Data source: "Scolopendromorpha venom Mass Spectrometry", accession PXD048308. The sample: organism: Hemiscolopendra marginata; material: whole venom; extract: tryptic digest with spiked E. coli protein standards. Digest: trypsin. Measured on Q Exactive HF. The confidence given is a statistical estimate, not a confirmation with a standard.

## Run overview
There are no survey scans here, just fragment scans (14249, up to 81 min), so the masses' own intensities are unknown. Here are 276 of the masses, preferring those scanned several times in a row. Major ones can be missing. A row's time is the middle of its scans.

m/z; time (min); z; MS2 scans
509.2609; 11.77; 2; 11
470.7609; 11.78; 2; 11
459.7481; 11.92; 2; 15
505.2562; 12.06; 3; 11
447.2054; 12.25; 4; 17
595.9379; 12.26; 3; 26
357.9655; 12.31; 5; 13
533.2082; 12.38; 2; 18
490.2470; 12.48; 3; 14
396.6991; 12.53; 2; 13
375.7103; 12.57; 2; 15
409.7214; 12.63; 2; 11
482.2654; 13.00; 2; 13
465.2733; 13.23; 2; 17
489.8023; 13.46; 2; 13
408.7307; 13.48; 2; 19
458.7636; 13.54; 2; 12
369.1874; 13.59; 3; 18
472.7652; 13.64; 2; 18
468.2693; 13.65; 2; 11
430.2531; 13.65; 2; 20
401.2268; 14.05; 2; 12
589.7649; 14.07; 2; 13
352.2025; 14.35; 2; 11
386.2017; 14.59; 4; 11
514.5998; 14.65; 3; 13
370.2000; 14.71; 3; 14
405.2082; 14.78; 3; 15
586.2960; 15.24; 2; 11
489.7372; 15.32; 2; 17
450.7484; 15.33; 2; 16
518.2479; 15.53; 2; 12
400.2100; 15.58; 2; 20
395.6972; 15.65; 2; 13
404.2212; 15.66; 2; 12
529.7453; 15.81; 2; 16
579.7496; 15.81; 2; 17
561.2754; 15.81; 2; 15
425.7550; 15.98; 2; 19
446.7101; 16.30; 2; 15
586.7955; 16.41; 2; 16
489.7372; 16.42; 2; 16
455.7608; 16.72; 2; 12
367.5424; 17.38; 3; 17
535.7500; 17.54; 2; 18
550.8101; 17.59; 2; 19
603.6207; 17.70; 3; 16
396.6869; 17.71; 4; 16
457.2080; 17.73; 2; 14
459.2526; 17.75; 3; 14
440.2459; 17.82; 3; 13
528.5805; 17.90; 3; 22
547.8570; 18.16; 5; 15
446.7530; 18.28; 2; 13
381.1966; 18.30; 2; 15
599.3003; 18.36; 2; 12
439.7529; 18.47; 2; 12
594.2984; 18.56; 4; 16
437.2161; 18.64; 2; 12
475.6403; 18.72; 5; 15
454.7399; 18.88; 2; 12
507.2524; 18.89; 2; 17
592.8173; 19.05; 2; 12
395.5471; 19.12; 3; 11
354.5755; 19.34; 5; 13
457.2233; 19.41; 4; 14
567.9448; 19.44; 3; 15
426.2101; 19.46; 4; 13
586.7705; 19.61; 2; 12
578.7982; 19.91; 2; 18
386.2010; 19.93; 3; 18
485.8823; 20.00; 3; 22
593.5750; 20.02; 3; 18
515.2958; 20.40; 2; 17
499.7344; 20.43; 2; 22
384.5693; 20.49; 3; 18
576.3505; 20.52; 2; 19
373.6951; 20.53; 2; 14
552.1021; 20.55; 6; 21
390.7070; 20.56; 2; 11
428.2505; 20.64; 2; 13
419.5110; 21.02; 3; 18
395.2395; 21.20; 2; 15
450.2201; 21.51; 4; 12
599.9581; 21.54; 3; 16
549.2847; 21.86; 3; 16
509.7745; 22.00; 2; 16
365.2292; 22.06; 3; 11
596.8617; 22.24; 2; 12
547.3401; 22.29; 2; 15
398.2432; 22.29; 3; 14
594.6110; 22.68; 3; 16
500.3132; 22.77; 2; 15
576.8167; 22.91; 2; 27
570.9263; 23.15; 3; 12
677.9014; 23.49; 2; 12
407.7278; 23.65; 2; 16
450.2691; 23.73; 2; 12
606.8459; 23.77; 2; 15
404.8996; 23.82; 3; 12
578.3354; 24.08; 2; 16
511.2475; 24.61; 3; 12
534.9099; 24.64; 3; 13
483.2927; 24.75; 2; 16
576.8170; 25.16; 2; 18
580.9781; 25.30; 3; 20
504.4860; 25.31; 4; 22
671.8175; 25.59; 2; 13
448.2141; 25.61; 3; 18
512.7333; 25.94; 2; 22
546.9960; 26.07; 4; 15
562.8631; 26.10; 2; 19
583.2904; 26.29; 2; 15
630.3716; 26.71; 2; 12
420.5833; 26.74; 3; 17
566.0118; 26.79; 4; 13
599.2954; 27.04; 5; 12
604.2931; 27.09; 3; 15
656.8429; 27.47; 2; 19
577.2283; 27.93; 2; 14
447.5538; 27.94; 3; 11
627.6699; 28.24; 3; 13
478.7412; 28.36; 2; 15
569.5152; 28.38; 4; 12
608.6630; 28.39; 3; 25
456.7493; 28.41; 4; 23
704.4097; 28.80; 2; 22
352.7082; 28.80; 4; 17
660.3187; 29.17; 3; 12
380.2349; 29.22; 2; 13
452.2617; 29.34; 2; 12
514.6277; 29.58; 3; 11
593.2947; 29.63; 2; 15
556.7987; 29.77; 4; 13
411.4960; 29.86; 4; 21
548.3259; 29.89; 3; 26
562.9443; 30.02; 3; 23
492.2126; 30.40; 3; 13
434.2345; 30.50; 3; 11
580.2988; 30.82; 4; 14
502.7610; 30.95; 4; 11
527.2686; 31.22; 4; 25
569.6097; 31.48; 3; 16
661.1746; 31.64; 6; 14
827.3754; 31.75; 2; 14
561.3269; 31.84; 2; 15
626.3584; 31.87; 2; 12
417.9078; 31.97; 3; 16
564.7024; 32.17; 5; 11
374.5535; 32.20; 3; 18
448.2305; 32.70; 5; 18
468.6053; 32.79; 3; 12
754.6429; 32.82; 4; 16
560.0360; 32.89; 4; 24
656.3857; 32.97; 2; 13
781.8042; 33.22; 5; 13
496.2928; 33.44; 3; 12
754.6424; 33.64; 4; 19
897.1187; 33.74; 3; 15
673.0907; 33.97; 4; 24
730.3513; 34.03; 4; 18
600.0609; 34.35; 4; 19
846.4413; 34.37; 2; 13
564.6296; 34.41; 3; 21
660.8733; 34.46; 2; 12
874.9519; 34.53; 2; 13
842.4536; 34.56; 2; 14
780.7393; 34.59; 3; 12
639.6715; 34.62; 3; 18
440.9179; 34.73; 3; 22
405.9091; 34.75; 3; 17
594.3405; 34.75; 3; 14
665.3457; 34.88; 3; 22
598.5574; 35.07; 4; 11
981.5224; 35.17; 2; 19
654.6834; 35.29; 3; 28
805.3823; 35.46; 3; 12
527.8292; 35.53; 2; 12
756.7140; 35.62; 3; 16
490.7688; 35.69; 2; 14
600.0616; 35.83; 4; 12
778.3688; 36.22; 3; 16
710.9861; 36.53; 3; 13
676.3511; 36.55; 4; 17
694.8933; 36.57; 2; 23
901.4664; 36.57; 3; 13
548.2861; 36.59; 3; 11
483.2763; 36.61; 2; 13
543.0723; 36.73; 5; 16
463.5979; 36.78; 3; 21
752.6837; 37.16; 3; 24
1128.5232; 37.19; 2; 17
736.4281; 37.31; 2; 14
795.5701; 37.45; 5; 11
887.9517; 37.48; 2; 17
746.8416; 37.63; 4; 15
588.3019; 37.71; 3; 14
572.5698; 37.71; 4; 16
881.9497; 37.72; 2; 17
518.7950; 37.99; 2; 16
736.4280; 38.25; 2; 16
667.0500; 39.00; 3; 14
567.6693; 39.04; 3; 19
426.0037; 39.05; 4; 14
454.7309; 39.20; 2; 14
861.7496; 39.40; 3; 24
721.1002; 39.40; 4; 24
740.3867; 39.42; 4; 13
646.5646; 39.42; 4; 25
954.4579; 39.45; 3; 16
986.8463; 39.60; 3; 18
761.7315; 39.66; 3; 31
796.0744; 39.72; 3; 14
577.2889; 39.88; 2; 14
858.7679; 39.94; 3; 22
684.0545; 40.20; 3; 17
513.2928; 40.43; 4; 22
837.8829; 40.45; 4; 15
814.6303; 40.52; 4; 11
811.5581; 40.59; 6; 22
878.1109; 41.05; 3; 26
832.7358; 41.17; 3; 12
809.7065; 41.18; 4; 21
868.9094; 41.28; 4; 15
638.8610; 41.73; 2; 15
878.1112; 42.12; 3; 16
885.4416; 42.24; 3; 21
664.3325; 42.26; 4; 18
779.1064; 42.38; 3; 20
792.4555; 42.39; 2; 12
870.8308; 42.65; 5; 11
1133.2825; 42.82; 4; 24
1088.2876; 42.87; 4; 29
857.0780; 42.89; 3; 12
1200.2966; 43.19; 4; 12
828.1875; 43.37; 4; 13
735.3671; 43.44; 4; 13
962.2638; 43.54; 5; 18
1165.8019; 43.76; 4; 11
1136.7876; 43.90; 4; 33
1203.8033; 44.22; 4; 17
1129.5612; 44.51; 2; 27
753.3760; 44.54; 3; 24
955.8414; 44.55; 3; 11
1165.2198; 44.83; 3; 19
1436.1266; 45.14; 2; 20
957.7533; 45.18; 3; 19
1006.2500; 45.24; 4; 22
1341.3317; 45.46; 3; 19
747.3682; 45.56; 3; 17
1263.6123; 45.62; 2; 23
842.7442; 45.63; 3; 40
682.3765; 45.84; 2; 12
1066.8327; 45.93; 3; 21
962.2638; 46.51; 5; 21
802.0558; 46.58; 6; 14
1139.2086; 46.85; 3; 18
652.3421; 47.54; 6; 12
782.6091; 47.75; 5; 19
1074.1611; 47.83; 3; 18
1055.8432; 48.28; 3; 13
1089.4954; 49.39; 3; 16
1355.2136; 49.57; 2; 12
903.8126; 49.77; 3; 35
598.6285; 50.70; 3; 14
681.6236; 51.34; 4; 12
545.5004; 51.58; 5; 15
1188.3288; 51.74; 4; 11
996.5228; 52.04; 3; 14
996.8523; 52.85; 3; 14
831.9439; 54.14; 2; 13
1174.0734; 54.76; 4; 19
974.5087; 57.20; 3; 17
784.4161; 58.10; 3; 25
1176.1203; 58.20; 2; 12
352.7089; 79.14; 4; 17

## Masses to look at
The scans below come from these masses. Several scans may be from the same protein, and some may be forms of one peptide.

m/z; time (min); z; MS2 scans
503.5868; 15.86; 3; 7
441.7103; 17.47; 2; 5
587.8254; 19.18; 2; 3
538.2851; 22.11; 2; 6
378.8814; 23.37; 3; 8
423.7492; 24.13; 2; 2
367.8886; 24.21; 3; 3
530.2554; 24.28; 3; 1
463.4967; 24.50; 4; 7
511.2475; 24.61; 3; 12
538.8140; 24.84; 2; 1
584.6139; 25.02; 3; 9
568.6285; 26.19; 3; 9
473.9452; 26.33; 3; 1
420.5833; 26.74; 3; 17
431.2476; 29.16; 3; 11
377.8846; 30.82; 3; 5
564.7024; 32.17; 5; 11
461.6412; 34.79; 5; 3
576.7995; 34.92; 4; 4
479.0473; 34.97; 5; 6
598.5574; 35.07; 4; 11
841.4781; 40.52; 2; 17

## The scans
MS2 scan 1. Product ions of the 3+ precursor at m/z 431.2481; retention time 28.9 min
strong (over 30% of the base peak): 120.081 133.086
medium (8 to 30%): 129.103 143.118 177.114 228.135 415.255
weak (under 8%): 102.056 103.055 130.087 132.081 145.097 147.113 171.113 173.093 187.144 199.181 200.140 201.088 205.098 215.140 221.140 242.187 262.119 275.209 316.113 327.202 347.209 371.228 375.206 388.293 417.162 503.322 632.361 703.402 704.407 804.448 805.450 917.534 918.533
Candidate sequences:
- FGGILTAEDLKK, probability 99%
Source protein: Scol-GGT (A0A646QER6, Hemiscolopendra marginata)
What each peak is: 102.056 = immonium E; 120.081 = immonium F; 129.103 = y1-H2O; 130.087 = y1-NH3; 143.118 = internal-GI-CO; 145.097 = internal-TA-CO; 147.113 = y1; 171.113 = internal-GI; 173.093 = internal-TA; 187.144 = internal-LT-CO; 201.088 = internal-AE; 205.098 = b2; 215.140 = internal-LT; 228.135 = internal-GGI; 242.187 = internal-LK; 262.119 = b3; 275.209 = y2; 316.113 = internal-AED; 347.209 = a4; 375.206 = b4; 388.293 = y3; 417.162 = internal-TAED; 503.322 = y4; 632.361 = y5; 703.402 = y6; 804.448 = y7; 917.534 = y8

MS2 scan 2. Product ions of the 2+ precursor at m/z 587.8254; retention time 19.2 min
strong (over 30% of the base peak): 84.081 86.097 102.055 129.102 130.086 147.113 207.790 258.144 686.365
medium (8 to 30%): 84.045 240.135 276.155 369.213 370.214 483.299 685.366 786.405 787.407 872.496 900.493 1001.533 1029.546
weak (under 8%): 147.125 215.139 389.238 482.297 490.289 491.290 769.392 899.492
Candidate sequences:
- RTQLADTLEK, probability 90%
Source protein: Scol-GGT (A0A646QER6, Hemiscolopendra marginata)
What each peak is: 84.045 = immonium E-H2O; 84.081 = immonium K-NH3; 86.097 = immonium L/I; 102.055 = immonium E; 129.102 = y1-H2O; 130.086 = y1-NH3; 147.113 = y1; 215.139 = internal-TL; 258.144 = y2-H2O; 276.155 = y2; 389.238 = y3; 490.289 = y4; 685.366 = b6; 769.392 = b7-NH3; 786.405 = b7; 899.492 = b8

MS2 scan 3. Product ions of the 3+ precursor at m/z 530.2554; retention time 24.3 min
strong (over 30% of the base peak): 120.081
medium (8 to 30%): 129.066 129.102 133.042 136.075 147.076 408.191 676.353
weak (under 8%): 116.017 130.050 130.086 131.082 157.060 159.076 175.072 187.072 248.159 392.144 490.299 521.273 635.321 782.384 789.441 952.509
Candidate sequences:
- SSADEFYLGETGK[Carbamidomethyl]K, probability 35%
Source protein: Scol-GGT (A0A646QER6, Hemiscolopendra marginata), if the peptide is right
What each peak is: 120.081 = immonium F; 129.102 = y1-H2O; 130.086 = y1-NH3; 131.082 = internal-SA-CO; 136.075 = immonium Y; 147.076 = a2; 157.060 = b2-H2O; 159.076 = internal-SA; 175.072 = b2; 187.072 = internal-AD; 392.144 = internal-DEF; 490.299 = y4; 676.353 = y6; 789.441 = y7; 952.509 = y8

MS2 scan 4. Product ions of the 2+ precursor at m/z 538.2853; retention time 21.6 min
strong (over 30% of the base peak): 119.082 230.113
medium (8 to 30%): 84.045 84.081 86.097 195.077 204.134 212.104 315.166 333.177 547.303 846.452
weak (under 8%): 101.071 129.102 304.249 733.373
Candidate sequences:
- TQLADTLE[Carbamidomethyl]K, probability 55%
- TQLADTLEK[Carbamidomethyl], probability 20%
Source protein: Scol-GGT (A0A646QER6, Hemiscolopendra marginata), if the peptide is right
What each peak is (best match): 84.045 = immonium Q-NH3; 84.081 = immonium K-NH3; 86.097 = immonium L/I; 101.071 = immonium Q; 129.102 = y1-H2O; 212.104 = b2-H2O; 230.113 = b2; 315.166 = y2-H2O; 333.177 = y2; 547.303 = y4; 733.373 = y6; 846.452 = y7

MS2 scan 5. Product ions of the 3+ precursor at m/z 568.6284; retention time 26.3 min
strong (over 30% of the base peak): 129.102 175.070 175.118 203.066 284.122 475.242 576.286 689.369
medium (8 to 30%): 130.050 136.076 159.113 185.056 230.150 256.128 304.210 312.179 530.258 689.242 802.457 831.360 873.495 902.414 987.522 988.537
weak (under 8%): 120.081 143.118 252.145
Candidate sequences:
- DSVADTKNAILTYHR, probability 99%
Source protein: Scol-GGT (A0A646QER6, Hemiscolopendra marginata)
What each peak is: 136.076 = immonium Y; 175.070 = a2; 175.118 = y1; 185.056 = b2-H2O; 203.066 = b2; 230.150 = internal-TK; 284.122 = b3-H2O; 312.179 = y2; 475.242 = y3; 576.286 = y4; 689.369 = y5; 802.457 = y6; 873.495 = y7; 902.414 = b9; 987.522 = y8

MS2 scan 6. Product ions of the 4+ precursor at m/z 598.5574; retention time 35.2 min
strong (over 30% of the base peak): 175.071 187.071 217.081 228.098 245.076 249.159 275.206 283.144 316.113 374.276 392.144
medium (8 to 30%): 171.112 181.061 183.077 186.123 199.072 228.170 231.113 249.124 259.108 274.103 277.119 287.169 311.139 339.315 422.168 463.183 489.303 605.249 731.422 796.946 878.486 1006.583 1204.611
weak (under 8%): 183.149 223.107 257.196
Candidate sequences:
- SSADEFYLGETGKKFLEDVKK, probability 90%
Source protein: Scol-GGT (A0A646QER6, Hemiscolopendra marginata)
What each peak is: 175.071 = b2; 228.098 = b3-H2O; 257.196 = y2-H2O; 274.103 = internal-SAD; 275.206 = y2; 287.169 = internal-TGK; 316.113 = internal-ADE; 374.276 = y3; 392.144 = internal-DEF; 463.183 = internal-ADEF; 489.303 = y4; 731.422 = y6; 878.486 = y7; 1006.583 = y8

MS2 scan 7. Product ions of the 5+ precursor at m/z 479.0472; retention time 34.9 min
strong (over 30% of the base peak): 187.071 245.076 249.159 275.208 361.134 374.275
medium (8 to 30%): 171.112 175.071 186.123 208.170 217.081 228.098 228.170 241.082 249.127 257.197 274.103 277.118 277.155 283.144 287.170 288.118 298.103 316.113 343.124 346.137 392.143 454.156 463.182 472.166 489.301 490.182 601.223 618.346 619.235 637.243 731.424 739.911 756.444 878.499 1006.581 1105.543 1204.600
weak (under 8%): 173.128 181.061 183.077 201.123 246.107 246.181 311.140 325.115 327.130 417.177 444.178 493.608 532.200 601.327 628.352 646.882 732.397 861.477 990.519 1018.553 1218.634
Same neutral mass as scan 6, at another charge and at about the same time. The peaks in common include that scan's b2, y2, y3, y4, y6, y7 and y8.
Candidate sequences:
- SSADEFYLGETGKKFLEDVKK, probability 99%
Source protein: Scol-GGT (A0A646QER6, Hemiscolopendra marginata)
What each peak is: 171.112 = internal-LG; 175.071 = b2; 186.123 = internal-GK; 187.071 = internal-AD; 217.081 = internal-DE-CO; 228.098 = b3-H2O; 228.170 = internal-VK; 245.076 = internal-DE; 246.107 = b3; 249.159 = internal-YL-CO; 257.197 = y2-H2O; 274.103 = internal-SAD; 275.208 = y2; 277.118 = internal-EF; 277.155 = internal-YL; 283.144 = internal-FY-CO; 287.170 = internal-TGK; 288.118 = internal-GET; 298.103 = internal-ADE-H2O; 311.140 = internal-FY; 316.113 = internal-ADE; 343.124 = b4-H2O; 361.134 = b4; 374.275 = y3; 392.143 = internal-DEF; 463.182 = internal-ADEF; 472.166 = b5-H2O; 489.301 = y4; 490.182 = b5; 493.608 = y13^3; 601.327 = y5-NH3; 618.346 = y5; 619.235 = b6-H2O; 637.243 = b6; 646.882 = y11^2; 731.424 = y6; 739.911 = y13^2; 861.477 = y7-NH3; 878.499 = y7; 1006.581 = y8

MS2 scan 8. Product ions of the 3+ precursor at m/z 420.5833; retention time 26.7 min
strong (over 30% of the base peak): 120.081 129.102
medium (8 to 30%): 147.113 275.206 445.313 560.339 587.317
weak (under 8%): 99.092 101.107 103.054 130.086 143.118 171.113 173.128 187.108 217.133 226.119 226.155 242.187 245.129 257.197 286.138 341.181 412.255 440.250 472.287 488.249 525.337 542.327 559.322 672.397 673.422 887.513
Candidate sequences:
- FPKDVLDGLKK, probability 99%
Source protein: a variant or close relative of Scol-GGT (A0A646QER6, Hemiscolopendra marginata)
What each peak is: 101.107 = immonium K; 120.081 = immonium F; 129.102 = y1-H2O; 130.086 = y1-NH3; 143.118 = internal-GL-CO; 147.113 = y1; 171.113 = internal-GL; 217.133 = a2; 226.155 = internal-PK; 242.187 = internal-LK; 245.129 = b2; 257.197 = y2-H2O; 275.206 = y2; 286.138 = internal-LDG; 341.181 = internal-PKD; 440.250 = internal-PKDV; 445.313 = y4; 488.249 = b4; 542.327 = y5-H2O; 559.322 = a5; 560.339 = y5; 587.317 = b5; 673.422 = y6; 887.513 = y8

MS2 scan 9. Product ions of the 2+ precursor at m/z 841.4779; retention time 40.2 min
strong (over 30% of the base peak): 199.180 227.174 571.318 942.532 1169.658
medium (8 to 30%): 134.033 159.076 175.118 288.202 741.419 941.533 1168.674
Candidate sequences:
- ILSAEGGLSIAVPGELR, probability 90%
Source protein: Scol-GGT (A0A646QER6, Hemiscolopendra marginata)
What each peak is: 159.076 = internal-SA; 175.118 = y1; 199.180 = a2; 227.174 = b2; 288.202 = y2; 571.318 = b6; 741.419 = b8; 941.533 = b10; 1168.674 = y12

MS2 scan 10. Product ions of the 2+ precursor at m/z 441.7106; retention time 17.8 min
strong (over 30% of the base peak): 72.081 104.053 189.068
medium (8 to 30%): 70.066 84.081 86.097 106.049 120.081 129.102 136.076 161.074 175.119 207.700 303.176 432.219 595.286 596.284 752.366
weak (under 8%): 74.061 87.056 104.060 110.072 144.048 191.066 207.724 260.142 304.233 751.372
Candidate sequences:
- MGVYEQR, probability 99%
Source protein: Scol-GGT (A0A646QER6, Hemiscolopendra marginata)
What each peak is: 72.081 = immonium V; 104.053 = immonium M; 136.076 = immonium Y; 161.074 = a2; 175.119 = y1; 189.068 = b2; 260.142 = a3; 303.176 = y2; 432.219 = y3; 595.286 = y4; 751.372 = y6

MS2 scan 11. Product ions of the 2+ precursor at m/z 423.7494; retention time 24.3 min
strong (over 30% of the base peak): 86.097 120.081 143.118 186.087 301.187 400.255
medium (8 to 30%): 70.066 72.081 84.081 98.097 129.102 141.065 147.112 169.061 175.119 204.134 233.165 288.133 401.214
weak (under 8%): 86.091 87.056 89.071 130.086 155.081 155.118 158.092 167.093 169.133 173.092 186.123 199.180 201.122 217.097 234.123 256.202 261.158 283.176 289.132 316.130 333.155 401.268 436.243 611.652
Candidate sequences:
- ANFIVPGK at M+1, probability 99%
Source protein: a variant or close relative of Scol-GGT (A0A646QER6, Hemiscolopendra marginata)
What each peak is: 70.066 = immonium P; 72.081 = immonium V; 84.081 = immonium K-NH3; 86.097 = immonium L/I; 87.056 = immonium N; 120.081 = immonium F; 129.102 = y1-H2O; 130.086 = y1-NH3; 147.112 = y1; 155.081 = internal-PG; 158.092 = a2; 169.061 = b2-NH3; 186.087 = b2; 186.123 = y2-H2O; 204.134 = y2; 233.165 = internal-FI-CO; 261.158 = internal-FI; 283.176 = y3-H2O; 301.187 = y3; 316.130 = b3-NH3; 333.155 = b3; 400.255 = y4

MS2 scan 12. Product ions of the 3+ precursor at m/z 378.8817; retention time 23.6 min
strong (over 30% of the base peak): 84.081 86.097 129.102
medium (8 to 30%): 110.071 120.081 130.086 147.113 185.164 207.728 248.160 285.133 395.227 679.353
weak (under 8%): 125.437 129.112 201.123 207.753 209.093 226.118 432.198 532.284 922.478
Candidate sequences:
- VLDKFHFTK, probability 99%
Source protein: Scol-GGT (A0A646QER6, Hemiscolopendra marginata)
What each peak is: 84.081 = immonium K-NH3; 86.097 = immonium L/I; 110.071 = immonium H; 120.081 = immonium F; 129.102 = y1-H2O; 130.086 = y1-NH3; 147.113 = y1; 185.164 = a2; 248.160 = y2; 285.133 = internal-FH; 395.227 = y3; 532.284 = y4; 679.353 = y5; 922.478 = y7

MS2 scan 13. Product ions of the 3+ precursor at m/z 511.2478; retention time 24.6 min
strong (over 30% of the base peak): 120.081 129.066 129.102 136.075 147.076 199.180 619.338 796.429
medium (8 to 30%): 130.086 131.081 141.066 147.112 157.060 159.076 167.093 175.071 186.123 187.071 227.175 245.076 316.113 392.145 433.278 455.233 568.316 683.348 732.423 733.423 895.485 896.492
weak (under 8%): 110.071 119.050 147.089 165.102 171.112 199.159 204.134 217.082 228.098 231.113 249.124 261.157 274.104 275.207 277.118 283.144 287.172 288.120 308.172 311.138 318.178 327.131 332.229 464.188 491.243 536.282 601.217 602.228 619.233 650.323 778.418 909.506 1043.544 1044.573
Candidate sequences:
- SSADEFYLGETGKK, probability 99%
Source protein: Scol-GGT (A0A646QER6, Hemiscolopendra marginata)
What each peak is: 120.081 = immonium F; 129.102 = y1-H2O; 130.086 = y1-NH3; 131.081 = internal-SA-CO; 136.075 = immonium Y; 141.066 = internal-SA-H2O; 147.076 = a2; 147.112 = y1; 157.060 = b2-H2O; 159.076 = internal-SA; 171.112 = internal-LG; 175.071 = b2; 186.123 = internal-GK; 187.071 = internal-AD; 217.082 = internal-DE-CO; 228.098 = b3-H2O; 245.076 = internal-DE; 249.124 = internal-EF-CO; 274.104 = internal-SAD; 275.207 = y2; 277.118 = internal-EF; 283.144 = internal-FY-CO; 287.172 = internal-TGK; 288.120 = internal-GET; 311.138 = internal-FY; 316.113 = internal-ADE; 332.229 = y3; 392.145 = internal-DEF; 433.278 = y4; 619.233 = b6-H2O; 619.338 = y6; 732.423 = y7; 895.485 = y8

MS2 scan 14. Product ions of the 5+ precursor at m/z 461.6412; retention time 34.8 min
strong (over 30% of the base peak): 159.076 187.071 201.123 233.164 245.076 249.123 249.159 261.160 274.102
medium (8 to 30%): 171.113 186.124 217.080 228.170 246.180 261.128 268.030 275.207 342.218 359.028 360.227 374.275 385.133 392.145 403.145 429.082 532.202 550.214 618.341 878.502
Relative to scan 7, the neutral mass is about 87.03 Da lighter. Recurring here: that scan's y2, y3, y5 and y7. Moved by the same mass: that scan's b3 to 159.076 (b2 here), b4 to 274.102 (b3 here), b5 to 403.145 (b4 here), b6 to 550.214 (b5 here).
Candidate sequences:
- SADEFYLGETGKKFLEDVKK, probability 90%
Source protein: Scol-GGT (A0A646QER6, Hemiscolopendra marginata)
What each peak is: 159.076 = b2; 274.102 = b3; 275.207 = y2; 374.275 = y3; 385.133 = b4-H2O; 392.145 = internal-DEF; 403.145 = b4; 532.202 = b5-H2O; 550.214 = b5; 618.341 = y5; 878.502 = y7

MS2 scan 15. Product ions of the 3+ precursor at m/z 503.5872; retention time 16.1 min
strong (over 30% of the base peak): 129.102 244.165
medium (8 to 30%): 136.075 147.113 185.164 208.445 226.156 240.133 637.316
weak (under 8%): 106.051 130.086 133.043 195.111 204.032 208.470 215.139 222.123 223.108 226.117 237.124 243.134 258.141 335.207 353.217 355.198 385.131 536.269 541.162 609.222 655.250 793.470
Candidate sequences:
- EKIEEDKTYEPK, probability 90%
Source protein: a variant or close relative of Scol-GGT (A0A646QER6, Hemiscolopendra marginata)
What each peak is: 129.102 = y1-H2O; 130.086 = y1-NH3; 136.075 = immonium Y; 147.113 = y1; 215.139 = internal-IE-CO; 226.156 = y2-H2O; 240.133 = b2-H2O; 243.134 = internal-IE; 244.165 = y2; 258.141 = b2; 353.217 = b3-H2O; 355.198 = y3-H2O; 536.269 = y4; 637.316 = y5

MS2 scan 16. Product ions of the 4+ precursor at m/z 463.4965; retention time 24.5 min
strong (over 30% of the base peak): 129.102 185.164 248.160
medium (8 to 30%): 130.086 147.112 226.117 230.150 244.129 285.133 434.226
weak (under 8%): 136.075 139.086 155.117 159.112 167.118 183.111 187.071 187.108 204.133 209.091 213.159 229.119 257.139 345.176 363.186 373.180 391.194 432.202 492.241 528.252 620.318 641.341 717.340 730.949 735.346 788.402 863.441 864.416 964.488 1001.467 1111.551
Compared with scan 12, this peptide measures about 716.33 Da heavier. Recurring here: scan 12's y1 and y2. Shifted by that mass: that scan's y3 to 1111.551 (y10 here).
Candidate sequences:
- VLDKFHFTKDSVADTK, probability 99%
Source protein: Scol-GGT (A0A646QER6, Hemiscolopendra marginata)
What each peak is: 129.102 = y1-H2O; 130.086 = y1-NH3; 147.112 = y1; 159.112 = internal-SV-CO; 185.164 = a2; 187.071 = internal-AD; 187.108 = internal-SV; 213.159 = b2; 229.119 = internal-LD; 230.150 = y2-H2O; 244.129 = internal-DK; 248.160 = y2; 257.139 = internal-FH-CO; 285.133 = internal-FH; 345.176 = y3-H2O; 363.186 = y3; 391.194 = internal-DKF; 432.202 = internal-FHF; 434.226 = y4; 492.241 = internal-FTKD; 528.252 = internal-DKFH; 620.318 = y6; 717.340 = y7-H2O; 735.346 = y7; 863.441 = y8; 964.488 = y9; 1111.551 = y10

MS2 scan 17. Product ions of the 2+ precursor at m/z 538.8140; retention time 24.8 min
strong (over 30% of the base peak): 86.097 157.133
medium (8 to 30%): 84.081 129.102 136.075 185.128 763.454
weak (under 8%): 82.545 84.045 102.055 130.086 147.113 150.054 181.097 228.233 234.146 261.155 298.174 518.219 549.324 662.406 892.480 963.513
Candidate sequences:
- LAETLTTISK, probability 99%
Source protein: a variant or close relative of Scol-GGT (A0A646QER6, Hemiscolopendra marginata)
What each peak is: 84.045 = immonium E-H2O; 84.081 = immonium K-NH3; 86.097 = immonium L/I; 102.055 = immonium E; 129.102 = y1-H2O; 130.086 = y1-NH3; 147.113 = y1; 157.133 = a2; 185.128 = b2; 234.146 = y2; 549.324 = y5; 662.406 = y6; 763.454 = y7

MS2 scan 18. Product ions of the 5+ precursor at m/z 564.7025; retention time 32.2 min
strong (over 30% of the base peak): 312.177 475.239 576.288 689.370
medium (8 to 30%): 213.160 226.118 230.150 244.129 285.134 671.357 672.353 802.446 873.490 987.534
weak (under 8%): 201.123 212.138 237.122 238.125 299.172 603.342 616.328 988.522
Relative to scan 5, this peptide measures about 1115.61 Da heavier. Shared peaks include scan 5's y2, y3, y4, y5, y6, y7 and y8.
Candidate sequences:
- VLDKFHFTKDSVADTKNAILTYHR, probability 90%
Source protein: Scol-GGT (A0A646QER6, Hemiscolopendra marginata)
What each peak is: 212.138 = internal-TK-H2O; 213.160 = b2; 230.150 = internal-TK; 238.125 = y3^2; 244.129 = internal-DK; 285.134 = internal-FH; 299.172 = internal-NAI; 312.177 = y2; 475.239 = y3; 576.288 = y4; 603.342 = b5; 616.328 = b10^2; 671.357 = y5-H2O; 689.370 = y5; 802.446 = y6; 873.490 = y7; 987.534 = y8; 988.522 = b8

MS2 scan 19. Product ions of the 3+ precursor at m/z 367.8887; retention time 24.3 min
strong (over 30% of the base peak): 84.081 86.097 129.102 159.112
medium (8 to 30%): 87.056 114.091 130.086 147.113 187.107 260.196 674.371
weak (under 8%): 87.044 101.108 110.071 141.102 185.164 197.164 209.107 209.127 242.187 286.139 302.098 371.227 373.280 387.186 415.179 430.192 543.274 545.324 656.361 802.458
Candidate sequences:
- SVLKEGDILK, probability 99%
Source protein: Scol-GGT (A0A646QER6, Hemiscolopendra marginata)
What each peak is: 84.081 = immonium K-NH3; 86.097 = immonium L/I; 101.108 = immonium K; 129.102 = y1-H2O; 130.086 = y1-NH3; 147.113 = y1; 159.112 = a2; 187.107 = b2; 242.187 = y2-H2O; 260.196 = y2; 286.139 = internal-GDI; 302.098 = internal-EGD; 371.227 = internal-LKE; 373.280 = y3; 415.179 = internal-EGDI; 430.192 = internal-KEGD; 545.324 = y5; 656.361 = y6-H2O; 674.371 = y6; 802.458 = y7

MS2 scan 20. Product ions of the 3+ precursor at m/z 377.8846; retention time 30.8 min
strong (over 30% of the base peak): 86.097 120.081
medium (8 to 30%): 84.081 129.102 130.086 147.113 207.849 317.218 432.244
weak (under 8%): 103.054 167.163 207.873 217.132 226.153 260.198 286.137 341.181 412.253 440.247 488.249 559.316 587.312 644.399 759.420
Compared with scan 8, this peptide measures about 128.10 Da lighter. The peaks in common include that scan's b4, b5 and y1. Moved by the same mass: that scan's y4 to 317.218 (y3 here), y5 to 432.244 (y4 here), y8 to 759.420 (y7 here).
Candidate sequences:
- FPKDVLDGLK, probability 99%
Source protein: a variant or close relative of Scol-GGT (A0A646QER6, Hemiscolopendra marginata)
What each peak is: 84.081 = immonium K-NH3; 86.097 = immonium L/I; 120.081 = immonium F; 129.102 = y1-H2O; 130.086 = y1-NH3; 147.113 = y1; 217.132 = a2; 226.153 = internal-PK; 260.198 = y2; 286.137 = internal-LDG; 317.218 = y3; 341.181 = internal-PKD; 432.244 = y4; 440.247 = internal-PKDV; 488.249 = b4; 587.312 = b5; 644.399 = y6; 759.420 = y7

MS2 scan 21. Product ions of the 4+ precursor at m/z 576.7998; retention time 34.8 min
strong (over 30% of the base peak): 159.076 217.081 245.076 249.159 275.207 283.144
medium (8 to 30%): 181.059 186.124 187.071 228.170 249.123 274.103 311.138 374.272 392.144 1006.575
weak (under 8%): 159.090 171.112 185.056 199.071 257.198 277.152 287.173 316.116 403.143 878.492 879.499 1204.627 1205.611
The same neutral mass as scan 14, in a different charge state and at about the same time. The peaks in common include that scan's b2, b3, b4, y2, y3 and y7.
Candidate sequences:
- SADEFYLGETGKKFLEDVKK, probability 90%
Source protein: Scol-GGT (A0A646QER6, Hemiscolopendra marginata)
What each peak is: 159.076 = b2; 257.198 = y2-H2O; 274.103 = b3; 275.207 = y2; 374.272 = y3; 392.144 = internal-DEF; 403.143 = b4; 878.492 = y7; 879.499 = y7 isotope; 1006.575 = y8

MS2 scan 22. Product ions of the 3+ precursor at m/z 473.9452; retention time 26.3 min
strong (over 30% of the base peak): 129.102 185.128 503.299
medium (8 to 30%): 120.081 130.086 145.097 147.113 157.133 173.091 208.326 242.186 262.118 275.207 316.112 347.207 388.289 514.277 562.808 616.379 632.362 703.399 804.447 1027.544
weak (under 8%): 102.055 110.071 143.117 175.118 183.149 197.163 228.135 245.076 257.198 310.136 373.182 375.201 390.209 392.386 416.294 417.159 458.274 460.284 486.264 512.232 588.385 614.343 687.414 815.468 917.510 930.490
Compared with scan 1, the neutral mass is about 128.09 Da heavier. Recurring here: scan 1's y1, y2, y3, y5, y6 and y7. Shifted by that mass: that scan's b3 to 390.209 (b4 here), b4 to 503.299 (b5 here).
Candidate sequences:
- KFGGILTAEDLKK, probability 99%
Source protein: Scol-GGT (A0A646QER6, Hemiscolopendra marginata)
What each peak is: 102.055 = immonium E; 120.081 = immonium F; 129.102 = y1-H2O; 130.086 = y1-NH3; 147.113 = y1; 228.135 = internal-GGI; 257.198 = y2-H2O; 262.118 = internal-FGG; 275.207 = y2; 316.112 = internal-AED; 375.201 = internal-FGGI; 388.289 = y3; 390.209 = b4; 417.159 = internal-TAED; 503.299 = b5; 588.385 = a6; 616.379 = b6; 632.362 = y5; 703.399 = y6; 804.447 = y7; 917.510 = b9

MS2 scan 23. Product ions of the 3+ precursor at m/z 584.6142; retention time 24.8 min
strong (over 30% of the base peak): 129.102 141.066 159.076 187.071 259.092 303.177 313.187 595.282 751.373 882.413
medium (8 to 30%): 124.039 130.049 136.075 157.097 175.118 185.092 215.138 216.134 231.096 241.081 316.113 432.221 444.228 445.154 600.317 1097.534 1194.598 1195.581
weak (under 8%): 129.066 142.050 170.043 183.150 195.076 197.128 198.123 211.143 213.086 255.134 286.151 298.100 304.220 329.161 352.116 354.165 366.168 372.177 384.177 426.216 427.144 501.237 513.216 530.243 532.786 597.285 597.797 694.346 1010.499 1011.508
Against scan 10, this peptide measures about 869.41 Da heavier. The peaks in common include that scan's y1, y2, y3, y4 and y6.
Candidate sequences:
- GEEELPSKMGVYEQR, probability 99%
Source protein: Scol-GGT (A0A646QER6, Hemiscolopendra marginata)
What each peak is: 129.102 = internal-GV-CO; 136.075 = immonium Y; 157.097 = internal-GV; 159.076 = a2; 175.118 = y1; 183.150 = internal-LP-CO; 185.092 = internal-PS; 187.071 = b2; 198.123 = internal-SK-H2O; 211.143 = internal-LP; 216.134 = internal-SK; 231.096 = internal-EE-CO; 241.081 = internal-EE-H2O; 259.092 = internal-EE; 286.151 = y2-NH3; 298.100 = b3-H2O; 303.177 = y2; 313.187 = internal-PSK; 316.113 = b3; 354.165 = internal-EEL-H2O; 372.177 = internal-EEL; 427.144 = b4-H2O; 432.221 = y3; 444.228 = internal-PSKM; 445.154 = b4; 501.237 = b9^2; 595.282 = y4; 597.797 = y10^2; 600.317 = internal-PSKMGV; 694.346 = y5; 751.373 = y6; 882.413 = y7; 1010.499 = y8; 1097.534 = y9; 1194.598 = y10

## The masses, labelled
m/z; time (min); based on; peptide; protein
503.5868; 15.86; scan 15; EKIEEDKTYEPK; a variant or close relative of Scol-GGT (A0A646QER6)
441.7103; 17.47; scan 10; MGVYEQR; Scol-GGT (A0A646QER6)
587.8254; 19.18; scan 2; RTQLADTLEK; Scol-GGT (A0A646QER6)
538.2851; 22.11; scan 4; TQLADTLE[Carbamidomethyl]K (uncertain); Scol-GGT (A0A646QER6), if the peptide is right
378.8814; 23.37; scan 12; VLDKFHFTK; Scol-GGT (A0A646QER6)
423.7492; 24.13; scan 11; ANFIVPGK at M+1; a variant or close relative of Scol-GGT (A0A646QER6)
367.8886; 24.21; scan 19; SVLKEGDILK; Scol-GGT (A0A646QER6)
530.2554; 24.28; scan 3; SSADEFYLGETGK[Carbamidomethyl]K (only a guess); Scol-GGT (A0A646QER6), if the peptide is right
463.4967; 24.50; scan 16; VLDKFHFTKDSVADTK; Scol-GGT (A0A646QER6)
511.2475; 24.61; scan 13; SSADEFYLGETGKK; Scol-GGT (A0A646QER6)
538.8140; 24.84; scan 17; LAETLTTISK; a variant or close relative of Scol-GGT (A0A646QER6)
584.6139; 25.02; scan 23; GEEELPSKMGVYEQR; Scol-GGT (A0A646QER6)
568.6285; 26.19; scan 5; DSVADTKNAILTYHR; Scol-GGT (A0A646QER6)
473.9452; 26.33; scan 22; KFGGILTAEDLKK; Scol-GGT (A0A646QER6)
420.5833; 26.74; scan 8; FPKDVLDGLKK; a variant or close relative of Scol-GGT (A0A646QER6)
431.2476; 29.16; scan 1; FGGILTAEDLKK; Scol-GGT (A0A646QER6)
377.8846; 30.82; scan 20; FPKDVLDGLK; a variant or close relative of Scol-GGT (A0A646QER6)
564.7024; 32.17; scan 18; VLDKFHFTKDSVADTKNAILTYHR; Scol-GGT (A0A646QER6)
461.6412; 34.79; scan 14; SADEFYLGETGKKFLEDVKK; Scol-GGT (A0A646QER6)
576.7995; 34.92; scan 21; SADEFYLGETGKKFLEDVKK; Scol-GGT (A0A646QER6)
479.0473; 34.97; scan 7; SSADEFYLGETGKKFLEDVKK; Scol-GGT (A0A646QER6)
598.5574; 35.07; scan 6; SSADEFYLGETGKKFLEDVKK; Scol-GGT (A0A646QER6)
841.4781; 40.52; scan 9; ILSAEGGLSIAVPGELR; Scol-GGT (A0A646QER6)

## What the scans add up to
- Scans 1, 2, 5, 6, 7, 8, 9, 10, 11, 12, 13, 14, 15, 16, 17, 18, 19, 20, 21, 22 and 23: 19 peptides of Scol-GGT (A0A646QER6, Hemiscolopendra marginata) or of its close relatives. Scans 3 and 4 may belong here too.